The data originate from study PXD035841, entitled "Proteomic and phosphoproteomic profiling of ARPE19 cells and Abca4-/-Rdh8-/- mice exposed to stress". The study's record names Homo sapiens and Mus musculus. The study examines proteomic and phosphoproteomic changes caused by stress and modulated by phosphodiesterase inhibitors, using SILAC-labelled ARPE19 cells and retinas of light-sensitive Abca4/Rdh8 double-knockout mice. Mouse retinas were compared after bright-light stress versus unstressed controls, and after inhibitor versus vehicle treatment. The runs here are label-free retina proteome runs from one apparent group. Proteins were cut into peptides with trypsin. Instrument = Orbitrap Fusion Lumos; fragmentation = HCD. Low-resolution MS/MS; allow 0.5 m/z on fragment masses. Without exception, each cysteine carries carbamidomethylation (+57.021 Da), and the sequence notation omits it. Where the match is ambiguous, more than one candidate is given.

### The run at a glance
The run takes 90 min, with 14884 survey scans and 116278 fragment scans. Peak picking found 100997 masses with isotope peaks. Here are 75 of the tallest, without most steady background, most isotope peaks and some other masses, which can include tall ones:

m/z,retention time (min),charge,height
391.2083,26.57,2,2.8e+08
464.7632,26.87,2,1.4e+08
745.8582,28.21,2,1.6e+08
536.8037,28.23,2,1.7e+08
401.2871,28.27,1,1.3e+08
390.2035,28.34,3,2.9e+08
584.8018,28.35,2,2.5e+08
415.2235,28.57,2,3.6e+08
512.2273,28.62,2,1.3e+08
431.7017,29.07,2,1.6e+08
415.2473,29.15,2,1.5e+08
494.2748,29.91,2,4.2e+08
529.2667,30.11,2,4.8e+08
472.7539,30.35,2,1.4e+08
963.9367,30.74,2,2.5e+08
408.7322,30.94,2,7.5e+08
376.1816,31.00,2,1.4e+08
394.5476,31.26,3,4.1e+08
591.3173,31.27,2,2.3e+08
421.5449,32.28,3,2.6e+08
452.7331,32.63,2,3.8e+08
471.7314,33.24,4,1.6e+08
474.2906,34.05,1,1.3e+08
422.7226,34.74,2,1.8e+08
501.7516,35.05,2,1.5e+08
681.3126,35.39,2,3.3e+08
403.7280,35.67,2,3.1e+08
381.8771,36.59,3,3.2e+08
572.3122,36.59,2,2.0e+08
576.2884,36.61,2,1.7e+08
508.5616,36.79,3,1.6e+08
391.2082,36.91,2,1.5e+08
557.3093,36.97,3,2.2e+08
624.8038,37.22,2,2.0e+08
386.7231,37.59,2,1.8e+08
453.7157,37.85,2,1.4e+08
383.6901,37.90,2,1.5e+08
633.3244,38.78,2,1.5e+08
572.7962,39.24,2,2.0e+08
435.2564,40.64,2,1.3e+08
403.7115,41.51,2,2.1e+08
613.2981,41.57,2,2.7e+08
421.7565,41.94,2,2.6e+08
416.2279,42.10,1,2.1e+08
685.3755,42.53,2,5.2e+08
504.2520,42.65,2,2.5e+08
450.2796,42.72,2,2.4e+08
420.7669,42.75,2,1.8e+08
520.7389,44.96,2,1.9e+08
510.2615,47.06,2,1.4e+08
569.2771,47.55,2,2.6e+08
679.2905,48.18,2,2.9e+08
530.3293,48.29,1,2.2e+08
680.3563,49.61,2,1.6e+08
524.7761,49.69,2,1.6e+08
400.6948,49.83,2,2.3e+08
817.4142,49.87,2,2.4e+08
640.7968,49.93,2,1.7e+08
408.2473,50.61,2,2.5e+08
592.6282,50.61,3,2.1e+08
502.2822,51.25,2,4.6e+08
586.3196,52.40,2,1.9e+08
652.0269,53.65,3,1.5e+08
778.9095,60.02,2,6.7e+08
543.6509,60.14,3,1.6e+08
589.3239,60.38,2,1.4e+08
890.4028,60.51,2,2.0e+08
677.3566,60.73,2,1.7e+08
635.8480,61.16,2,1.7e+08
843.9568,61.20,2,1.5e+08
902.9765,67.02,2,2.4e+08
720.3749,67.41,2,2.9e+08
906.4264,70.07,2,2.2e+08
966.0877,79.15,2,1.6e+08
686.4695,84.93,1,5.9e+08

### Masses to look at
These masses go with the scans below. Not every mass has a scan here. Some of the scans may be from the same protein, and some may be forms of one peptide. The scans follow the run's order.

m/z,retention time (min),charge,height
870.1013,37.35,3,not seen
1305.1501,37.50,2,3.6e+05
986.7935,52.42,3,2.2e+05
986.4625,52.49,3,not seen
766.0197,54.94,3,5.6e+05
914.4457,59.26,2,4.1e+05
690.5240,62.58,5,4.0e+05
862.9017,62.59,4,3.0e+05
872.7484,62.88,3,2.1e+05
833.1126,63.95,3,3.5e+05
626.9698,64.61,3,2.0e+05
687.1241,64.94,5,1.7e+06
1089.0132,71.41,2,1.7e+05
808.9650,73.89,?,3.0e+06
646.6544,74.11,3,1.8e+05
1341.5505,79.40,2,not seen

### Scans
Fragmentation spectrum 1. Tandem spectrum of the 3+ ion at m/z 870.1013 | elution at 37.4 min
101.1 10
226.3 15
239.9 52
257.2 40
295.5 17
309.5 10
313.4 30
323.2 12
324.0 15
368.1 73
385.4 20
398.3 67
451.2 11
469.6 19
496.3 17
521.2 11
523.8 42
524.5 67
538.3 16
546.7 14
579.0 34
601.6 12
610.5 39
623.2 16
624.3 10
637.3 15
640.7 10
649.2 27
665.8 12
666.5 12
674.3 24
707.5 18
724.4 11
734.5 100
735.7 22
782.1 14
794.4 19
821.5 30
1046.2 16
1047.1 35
Call: GGTPPQQQQQQQQQPGASPPAAPGPK (90%)
Protein: Glutaminase kidney isoform, mitochondrial (Gls, D3Z7P3)
Ion assignments: 398.3 [y4], 637.3 [y7], 734.5 [y8], 368.1 [y8++], 821.5 [y9], 523.8 [y12++], 313.4 [b4], 538.3 [b6], 666.5 [b7], 794.4 [b8], 782.1 [b14++], 451.2 [y5-H2O], 521.2 [b6-NH3]

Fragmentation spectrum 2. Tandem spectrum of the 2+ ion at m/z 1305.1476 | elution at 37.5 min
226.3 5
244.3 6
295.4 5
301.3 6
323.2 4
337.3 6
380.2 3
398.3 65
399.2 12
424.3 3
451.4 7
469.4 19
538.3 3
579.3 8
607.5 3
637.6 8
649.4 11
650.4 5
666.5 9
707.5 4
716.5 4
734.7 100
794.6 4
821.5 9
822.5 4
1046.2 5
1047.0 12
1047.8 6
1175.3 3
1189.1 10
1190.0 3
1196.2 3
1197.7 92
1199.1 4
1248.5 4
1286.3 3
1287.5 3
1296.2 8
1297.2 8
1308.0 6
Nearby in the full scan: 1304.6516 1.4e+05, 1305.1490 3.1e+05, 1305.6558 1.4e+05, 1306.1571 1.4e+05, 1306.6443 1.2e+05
Call: GGTPPQQQQQQQQQPGASPPAAPGPK selected as M+1 (35%); or GGTPPQQQQQQQQQ[Deamidated]PGASPPAAPGPK (10%); or GGTPPQQQQQQ[Deamidated]QQQPGASPPAAPGPK (10%); or GGTPPQQQQ[Deamidated]QQQQQPGASPPAAPGPK (10%)
Protein: Glutaminase kidney isoform, mitochondrial (Gls, D3Z7P3), if the peptide is right
Ion assignments, assuming the first: 244.3 [y2], 301.3 [y3], 398.3 [y4], 469.4 [y5], 637.6 [y7], 734.7 [y8], 821.5 [y9], 538.3 [b6], 666.5 [b7], 794.6 [b8], 226.3 [y2-H2O], 451.4 [y5-H2O], 716.5 [y8-H2O], 295.4 [b4-H2O], 649.4 [b7-NH3], 399.2 [y4 13C], 650.4 [b7-NH3 13C], 822.5 [y9 13C]

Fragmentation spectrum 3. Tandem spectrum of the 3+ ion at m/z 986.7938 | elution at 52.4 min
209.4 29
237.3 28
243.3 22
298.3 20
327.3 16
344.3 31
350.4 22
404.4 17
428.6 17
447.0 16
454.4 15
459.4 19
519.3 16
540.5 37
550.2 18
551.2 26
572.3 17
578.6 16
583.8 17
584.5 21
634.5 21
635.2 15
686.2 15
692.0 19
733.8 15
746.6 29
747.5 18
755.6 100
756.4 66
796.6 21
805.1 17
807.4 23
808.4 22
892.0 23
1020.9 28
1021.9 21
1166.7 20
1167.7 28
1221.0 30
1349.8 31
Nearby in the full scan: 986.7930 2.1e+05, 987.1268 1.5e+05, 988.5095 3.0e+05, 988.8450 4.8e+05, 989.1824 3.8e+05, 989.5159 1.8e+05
Call: HVIAEQEVMETNQVESIEPSENETSK selected as M+1 (75%); or HVIAEQEVMETN[Deamidated]QVESIEPSENETSK (5%)
Protein: Pinin (Pnn, O35691), if the peptide is right
Ion assignments, assuming the first: 1349.8 [y12], 237.3 [b2], 350.4 [b3], 807.4 [b7], 404.4 [b7++], 519.3 [b9++], 1166.7 [b10], 634.5 [b11++], 755.6 [b13++], 805.1 [b14++], 746.6 [b13-H2O++]

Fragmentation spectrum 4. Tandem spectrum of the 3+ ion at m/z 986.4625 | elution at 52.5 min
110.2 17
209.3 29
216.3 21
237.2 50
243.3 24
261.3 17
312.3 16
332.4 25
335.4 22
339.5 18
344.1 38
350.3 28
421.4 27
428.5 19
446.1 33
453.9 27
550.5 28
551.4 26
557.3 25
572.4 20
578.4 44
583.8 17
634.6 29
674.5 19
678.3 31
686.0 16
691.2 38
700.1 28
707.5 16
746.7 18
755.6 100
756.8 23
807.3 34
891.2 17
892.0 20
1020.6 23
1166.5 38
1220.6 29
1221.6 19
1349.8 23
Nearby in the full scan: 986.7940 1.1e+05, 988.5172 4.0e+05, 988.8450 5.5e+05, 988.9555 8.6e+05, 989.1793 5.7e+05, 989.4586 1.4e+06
Call: HVIAEQEVMETNQVESIEPSENETSK (99%)
Protein: Pinin (Pnn, O35691)
Ion assignments: 335.4 [y3], 578.4 [y5], 707.5 [y6], 1220.6 [y11], 1349.8 [y12], 237.2 [b2], 350.3 [b3], 421.4 [b4], 550.5 [b5], 678.3 [b6], 807.3 [b7], 453.9 [b8++], 1166.5 [b10], 583.8 [b10++], 634.6 [b11++], 691.2 [b12++], 755.6 [b13++], 216.3 [y2-H2O], 332.4 [b3-H2O], 746.7 [b13-H2O++], 209.3 [a2], 1020.6 [y9 or b9-NH3], 110.2 [H immonium], 1221.6 [y11 13C]

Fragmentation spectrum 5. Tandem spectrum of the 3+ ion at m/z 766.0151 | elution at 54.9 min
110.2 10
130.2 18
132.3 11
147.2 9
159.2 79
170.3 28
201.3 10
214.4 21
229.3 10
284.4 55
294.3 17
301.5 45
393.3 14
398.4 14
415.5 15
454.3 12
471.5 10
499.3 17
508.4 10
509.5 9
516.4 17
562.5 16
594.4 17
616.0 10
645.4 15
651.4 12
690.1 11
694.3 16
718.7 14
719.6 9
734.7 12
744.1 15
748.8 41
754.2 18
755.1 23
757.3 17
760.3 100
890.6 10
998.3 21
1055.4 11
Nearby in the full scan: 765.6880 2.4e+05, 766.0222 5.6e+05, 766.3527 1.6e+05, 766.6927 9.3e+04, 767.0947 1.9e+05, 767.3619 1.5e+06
Call: WNNTPMDEALHFGHHDVFK selected as M+1 (45%); or WNN[Deamidated]TPMDEALHFGHHDVFK (10%)
The extra dalton could be deamidation or an isotope peak.
Protein: Glutaminase kidney isoform, mitochondrial (Gls, D3Z7P3), if the peptide is right
Ion assignments, assuming the first: 147.2 [y1], 294.3 [y2], 393.3 [y3], 508.4 [y4], 645.4 [y5], 562.5 [y9++], 890.6 [y15++], 594.4 [y15+++], 998.3 [y17++], 1055.4 [y18++], 301.5 [b2], 516.4 [b4], 757.3 [b13++], 130.2 [y1-NH3], 398.4 [b3-NH3], 499.3 [b4-NH3], 748.8 [b13-H2O++], 110.2 [H immonium], 159.2 [W immonium]

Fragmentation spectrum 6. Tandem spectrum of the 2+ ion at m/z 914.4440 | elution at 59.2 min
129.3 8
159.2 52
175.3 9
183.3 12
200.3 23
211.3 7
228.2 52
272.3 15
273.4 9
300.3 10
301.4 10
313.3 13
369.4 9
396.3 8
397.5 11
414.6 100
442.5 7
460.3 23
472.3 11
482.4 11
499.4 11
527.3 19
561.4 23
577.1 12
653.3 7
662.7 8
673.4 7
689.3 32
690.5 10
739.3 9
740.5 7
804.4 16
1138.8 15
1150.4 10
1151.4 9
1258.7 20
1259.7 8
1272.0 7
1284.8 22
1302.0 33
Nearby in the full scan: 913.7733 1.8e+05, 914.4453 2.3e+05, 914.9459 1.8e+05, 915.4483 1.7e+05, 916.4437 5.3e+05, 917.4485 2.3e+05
Call: LNWIYYK[Carbamyl]DQTGNNR (90%)
Protein: Retinoschisin (Rs1, Q9Z1L4)
Ion assignments: 175.3 [y1], 460.3 [y4], 561.4 [y5], 689.3 [y6], 804.4 [y7], 1138.8 [y9], 1302.0 [y10], 228.2 [b2], 414.6 [b3], 527.3 [b4], 272.3 [y2-NH3], 442.5 [y4-H2O], 1284.8 [y10-NH3], 211.3 [b2-NH3], 396.3 [b3-H2O], 673.4 [b5-NH3], 200.3 [a2], 499.4 [a4], 159.2 [W immonium]

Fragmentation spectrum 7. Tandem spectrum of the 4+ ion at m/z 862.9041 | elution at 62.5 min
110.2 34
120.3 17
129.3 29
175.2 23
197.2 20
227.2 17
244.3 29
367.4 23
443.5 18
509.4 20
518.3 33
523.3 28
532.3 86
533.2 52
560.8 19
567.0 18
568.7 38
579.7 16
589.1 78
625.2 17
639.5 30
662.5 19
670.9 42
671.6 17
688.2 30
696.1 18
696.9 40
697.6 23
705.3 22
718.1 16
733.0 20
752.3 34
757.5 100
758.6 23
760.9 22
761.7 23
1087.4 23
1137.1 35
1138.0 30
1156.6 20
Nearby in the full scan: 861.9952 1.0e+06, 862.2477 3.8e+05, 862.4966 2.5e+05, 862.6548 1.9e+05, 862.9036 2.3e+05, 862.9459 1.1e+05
Call: EGSSHNWQHITDQIGM[Oxidation]FCFTGLKPEQVER selected as M+1 (85%)
Protein: Aspartate aminotransferase, mitochondrial (Got2, P05202)
Ion assignments: 175.2 [y1], 757.5 [y6], 443.5 [y7++], 1156.6 [y10], 532.3 [b9++], 589.1 [b10++], 639.5 [b11++], 696.9 [b12++], 760.9 [b13++], 662.5 [b17+++], 110.2 [H immonium], 120.3 [F immonium], 758.6 [y6 13C]

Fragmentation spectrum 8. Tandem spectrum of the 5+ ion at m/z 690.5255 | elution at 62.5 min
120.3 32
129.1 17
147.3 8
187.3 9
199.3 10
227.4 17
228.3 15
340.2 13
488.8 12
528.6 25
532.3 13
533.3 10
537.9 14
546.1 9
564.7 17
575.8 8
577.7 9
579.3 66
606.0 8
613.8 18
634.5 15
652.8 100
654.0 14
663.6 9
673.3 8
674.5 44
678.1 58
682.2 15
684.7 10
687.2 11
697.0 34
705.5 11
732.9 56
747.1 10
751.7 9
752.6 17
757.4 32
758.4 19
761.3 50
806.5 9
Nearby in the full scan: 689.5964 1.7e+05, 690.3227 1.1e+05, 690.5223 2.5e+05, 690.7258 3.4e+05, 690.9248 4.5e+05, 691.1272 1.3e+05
Call: EGSSHNWQHITDQIGM[Oxidation]FCFTGLKPEQ[Deamidated]VER (50%); or EGSSHNWQHITDQIGM[Oxidation]FCFTGLKPEQVER selected as M+1 (30%)
Protein: Aspartate aminotransferase, mitochondrial (Got2, P05202), if the peptide is right
Ion assignments, assuming the first: 532.3 [y4], 579.3 [y10++], 652.8 [y11++], 732.9 [y12++], 806.5 [y13++], 697.0 [b12++], 687.2 [precursor-H2O^5], 120.3 [F immonium]

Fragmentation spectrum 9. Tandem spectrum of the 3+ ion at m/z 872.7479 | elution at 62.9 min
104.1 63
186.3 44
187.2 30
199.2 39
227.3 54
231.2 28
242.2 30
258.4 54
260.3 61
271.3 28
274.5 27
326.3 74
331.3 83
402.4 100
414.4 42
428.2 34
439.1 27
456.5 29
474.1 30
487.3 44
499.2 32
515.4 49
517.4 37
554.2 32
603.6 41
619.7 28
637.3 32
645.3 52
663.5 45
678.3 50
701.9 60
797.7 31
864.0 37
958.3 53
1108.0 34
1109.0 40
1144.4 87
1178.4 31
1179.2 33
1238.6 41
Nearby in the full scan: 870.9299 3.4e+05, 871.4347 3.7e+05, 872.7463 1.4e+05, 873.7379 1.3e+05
Call: AGMAAIADPHSQLDPN[Deamidated]SMYQELQK (70%); or AGMAAIADPHSQLDPNSMYQELQK selected as M+1 (5%); or AGMAAIADPHSQLDPNSMYQ[Deamidated]ELQK (5%)
Protein: Long-chain fatty acid transport protein 1 (Slc27a1, Q60714), if the peptide is right
Ion assignments, assuming the first: 517.4 [y4], 645.3 [y5], 1238.6 [y10], 619.7 [y10++], 958.3 [y16++], 1108.0 [y19++], 1179.2 [y21++], 260.3 [b3], 331.3 [b4], 402.4 [b5], 515.4 [b6], 242.2 [b3-H2O], 104.1 [M immonium]

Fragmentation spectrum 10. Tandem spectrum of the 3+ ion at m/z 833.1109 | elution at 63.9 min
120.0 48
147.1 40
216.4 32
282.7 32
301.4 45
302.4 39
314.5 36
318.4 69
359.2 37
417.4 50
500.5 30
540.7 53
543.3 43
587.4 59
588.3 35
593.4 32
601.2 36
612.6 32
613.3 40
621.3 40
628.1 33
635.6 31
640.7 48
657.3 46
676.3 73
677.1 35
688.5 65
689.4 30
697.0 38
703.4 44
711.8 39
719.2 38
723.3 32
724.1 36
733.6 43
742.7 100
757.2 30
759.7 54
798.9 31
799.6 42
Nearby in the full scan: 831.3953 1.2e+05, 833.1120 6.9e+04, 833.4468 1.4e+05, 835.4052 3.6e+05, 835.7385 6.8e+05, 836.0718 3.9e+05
Call: EQASHLGGAVFSGAGNIAAATGLVK[Carbamyl]K (25%); or EQASHLGGAVFSGAGNIAAATGLVKK[Carbamyl] (10%)
The doubt is over which residue is modified.
Protein: Beta-synuclein (Sncb, Q91ZZ3), if the peptide is right
Ion assignments, assuming the first: 147.1 [y1], 318.4 [y2], 417.4 [y3], 587.4 [y5], 688.5 [y6], 759.7 [y7], 724.1 [y23+++], 723.3 [b7], 621.3 [b13++], 742.7 [b16++], 798.9 [b17++], 657.3 [b14++ or y14++], 120.0 [F immonium], 689.4 [y6 13C]

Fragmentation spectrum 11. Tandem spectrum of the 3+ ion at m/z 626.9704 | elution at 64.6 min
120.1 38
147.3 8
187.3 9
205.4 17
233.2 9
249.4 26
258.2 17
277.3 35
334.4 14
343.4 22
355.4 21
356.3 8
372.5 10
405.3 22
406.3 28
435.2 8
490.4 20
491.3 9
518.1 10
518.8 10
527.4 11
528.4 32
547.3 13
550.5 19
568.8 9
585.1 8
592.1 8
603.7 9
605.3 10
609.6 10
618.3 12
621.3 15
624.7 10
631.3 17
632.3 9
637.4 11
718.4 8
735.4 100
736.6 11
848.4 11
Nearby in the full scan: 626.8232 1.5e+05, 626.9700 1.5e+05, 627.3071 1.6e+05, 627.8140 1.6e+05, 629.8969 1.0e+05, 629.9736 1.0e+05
Call: DCELLLQECIQQTTK (90%)
Protein: SEC14-like protein 2 (Sec14l2, Q99J08)
Ion assignments: 147.3 [y1], 605.3 [y5], 718.4 [y6], 405.3 [b3], 518.1 [b4], 631.3 [b5], 621.3 [precursor-H2O+++]

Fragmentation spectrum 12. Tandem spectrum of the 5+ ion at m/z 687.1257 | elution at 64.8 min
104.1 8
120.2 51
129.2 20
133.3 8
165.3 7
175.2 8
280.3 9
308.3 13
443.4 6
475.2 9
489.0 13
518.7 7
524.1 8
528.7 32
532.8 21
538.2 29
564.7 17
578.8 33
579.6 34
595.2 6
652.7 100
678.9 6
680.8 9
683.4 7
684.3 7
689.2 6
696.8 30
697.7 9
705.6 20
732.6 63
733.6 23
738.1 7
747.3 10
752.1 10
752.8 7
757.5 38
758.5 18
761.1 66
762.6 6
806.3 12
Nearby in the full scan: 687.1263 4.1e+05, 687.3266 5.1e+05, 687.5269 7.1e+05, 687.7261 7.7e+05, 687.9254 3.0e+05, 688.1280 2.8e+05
Call: EGSSHNWQHITDQIGMFCFTGLKPEQVER (90%)
Protein: Aspartate aminotransferase, mitochondrial (Got2, P05202)
Ion assignments: 175.2 [y1], 757.5 [y6], 443.4 [y7++], 578.8 [y10++], 652.7 [y11++], 732.6 [y12++], 680.8 [y17+++], 752.8 [y19+++], 696.8 [b12++], 761.1 [b13++], 595.2 [b6-NH3], 104.1 [M immonium], 120.2 [F immonium], 758.5 [y6 13C]

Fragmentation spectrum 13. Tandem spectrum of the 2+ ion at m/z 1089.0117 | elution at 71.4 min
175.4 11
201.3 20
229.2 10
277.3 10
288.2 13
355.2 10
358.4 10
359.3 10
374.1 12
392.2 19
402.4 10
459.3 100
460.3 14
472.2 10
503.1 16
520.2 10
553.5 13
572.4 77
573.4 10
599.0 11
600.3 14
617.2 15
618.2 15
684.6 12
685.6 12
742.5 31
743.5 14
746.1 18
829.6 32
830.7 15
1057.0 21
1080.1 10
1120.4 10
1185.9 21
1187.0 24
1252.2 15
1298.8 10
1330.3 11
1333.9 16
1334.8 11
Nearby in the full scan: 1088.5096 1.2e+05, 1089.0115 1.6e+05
Call: ENEM[Oxidation]DENLEQVSGIIGNLR selected as M+1 (85%)
Protein: Synaptosomal-associated protein 25 (Snap25, P60879)
Ion assignments: 175.4 [y1], 288.2 [y2], 402.4 [y3], 459.3 [y4], 572.4 [y5], 742.5 [y7], 829.6 [y8], 1185.9 [y11], 1298.8 [y12], 520.2 [b4], 1120.4 [b9], 355.2 [b3-H2O], 503.1 [b4-NH3], 617.2 [b5-H2O], 460.3 [y4 13C], 573.4 [y5 13C], 743.5 [y7 13C], 830.7 [y8 13C]

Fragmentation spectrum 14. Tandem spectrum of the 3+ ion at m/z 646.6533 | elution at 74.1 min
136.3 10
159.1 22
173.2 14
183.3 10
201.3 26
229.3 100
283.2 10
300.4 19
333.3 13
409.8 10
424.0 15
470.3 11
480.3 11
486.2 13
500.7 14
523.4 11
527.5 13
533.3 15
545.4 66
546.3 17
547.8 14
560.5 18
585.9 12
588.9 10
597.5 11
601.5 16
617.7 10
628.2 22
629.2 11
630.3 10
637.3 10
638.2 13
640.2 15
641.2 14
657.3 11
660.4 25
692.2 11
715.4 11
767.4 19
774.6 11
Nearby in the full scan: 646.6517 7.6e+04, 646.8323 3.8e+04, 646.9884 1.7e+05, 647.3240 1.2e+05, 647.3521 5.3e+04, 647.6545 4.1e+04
Call: ISVGSDADLVIWDPDSVK and a sodium ion in place of a proton (+21.982 Da), position not fixed by the fragments (90%)
Protein: Dihydropyrimidinase-related protein 2 (Dpysl2, O08553)
Ion assignments: 333.3 [y3], 545.4 [y5], 660.4 [y6], 424.0 [y7++], 201.3 [b2], 300.4 [b3], 767.4 [b8], 229.3 [y2-NH3], 173.2 [a2], 159.1 [W immonium], 546.3 [y5 13C]

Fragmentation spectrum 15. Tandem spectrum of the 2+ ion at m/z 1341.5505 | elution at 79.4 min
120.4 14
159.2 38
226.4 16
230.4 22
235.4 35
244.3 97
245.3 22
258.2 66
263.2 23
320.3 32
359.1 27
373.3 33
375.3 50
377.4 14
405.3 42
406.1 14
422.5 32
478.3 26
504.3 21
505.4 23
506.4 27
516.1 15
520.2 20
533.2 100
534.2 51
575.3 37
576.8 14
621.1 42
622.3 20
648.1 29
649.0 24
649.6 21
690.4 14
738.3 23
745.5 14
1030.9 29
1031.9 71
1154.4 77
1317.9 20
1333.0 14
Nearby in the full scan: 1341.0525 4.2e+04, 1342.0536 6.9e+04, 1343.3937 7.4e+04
Call: DFGWDPCFQPDGYEQTYAEMPK selected as M+1 (65%); or DFGWDPCFQPDGYEQ[Deamidated]TYAEMPK (10%); or DFGWDPCFQ[Deamidated]PDGYEQTYAEMPK (10%)
Protein: Inosine triphosphate pyrophosphatase (Itpa, Q9D892)
Ion assignments, assuming the first: 244.3 [y2], 375.3 [y3], 504.3 [y4], 575.3 [y5], 738.3 [y6], 1030.9 [y17++], 263.2 [b2], 320.3 [b3], 506.4 [b4], 621.1 [b5], 226.4 [y2-H2O], 235.4 [a2], 478.3 [a4], 690.4 [a6], 1333.0 [precursor-NH3++], 120.4 [F immonium], 159.2 [W immonium], 622.3 [b5 13C]

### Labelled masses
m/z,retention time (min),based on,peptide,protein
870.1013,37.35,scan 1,GGTPPQQQQQQQQQPGASPPAAPGPK,Gls
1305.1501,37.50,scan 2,GGTPPQQQQQQQQQPGASPPAAPGPK selected as M+1 (only a guess),"Gls, if the peptide is right"
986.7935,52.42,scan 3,HVIAEQEVMETNQVESIEPSENETSK selected as M+1 (uncertain),"Pnn, if the peptide is right"
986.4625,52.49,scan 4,HVIAEQEVMETNQVESIEPSENETSK,Pnn
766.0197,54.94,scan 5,WNNTPMDEALHFGHHDVFK selected as M+1 (only a guess),"Gls, if the peptide is right"
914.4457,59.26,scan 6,LNWIYYK[Carbamyl]DQTGNNR,Rs1
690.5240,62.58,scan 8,EGSSHNWQHITDQIGM[Oxidation]FCFTGLKPEQ[Deamidated]VER (only a guess),"Got2, if the peptide is right"
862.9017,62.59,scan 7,EGSSHNWQHITDQIGM[Oxidation]FCFTGLKPEQVER selected as M+1,Got2
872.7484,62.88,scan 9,AGMAAIADPHSQLDPN[Deamidated]SMYQELQK (uncertain),"Slc27a1, if the peptide is right"
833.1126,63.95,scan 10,EQASHLGGAVFSGAGNIAAATGLVK[Carbamyl]K (only a guess),"Sncb, if the peptide is right"
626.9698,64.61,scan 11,DCELLLQECIQQTTK,Sec14l2
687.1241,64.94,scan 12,EGSSHNWQHITDQIGMFCFTGLKPEQVER,Got2
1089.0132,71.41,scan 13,ENEM[Oxidation]DENLEQVSGIIGNLR selected as M+1,Snap25
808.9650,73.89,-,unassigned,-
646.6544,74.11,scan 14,"ISVGSDADLVIWDPDSVK plus a sodium ion in place of a proton (+21.982 Da), site not determined",Dpysl2
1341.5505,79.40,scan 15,DFGWDPCFQPDGYEQTYAEMPK selected as M+1 (modification uncertain),Itpa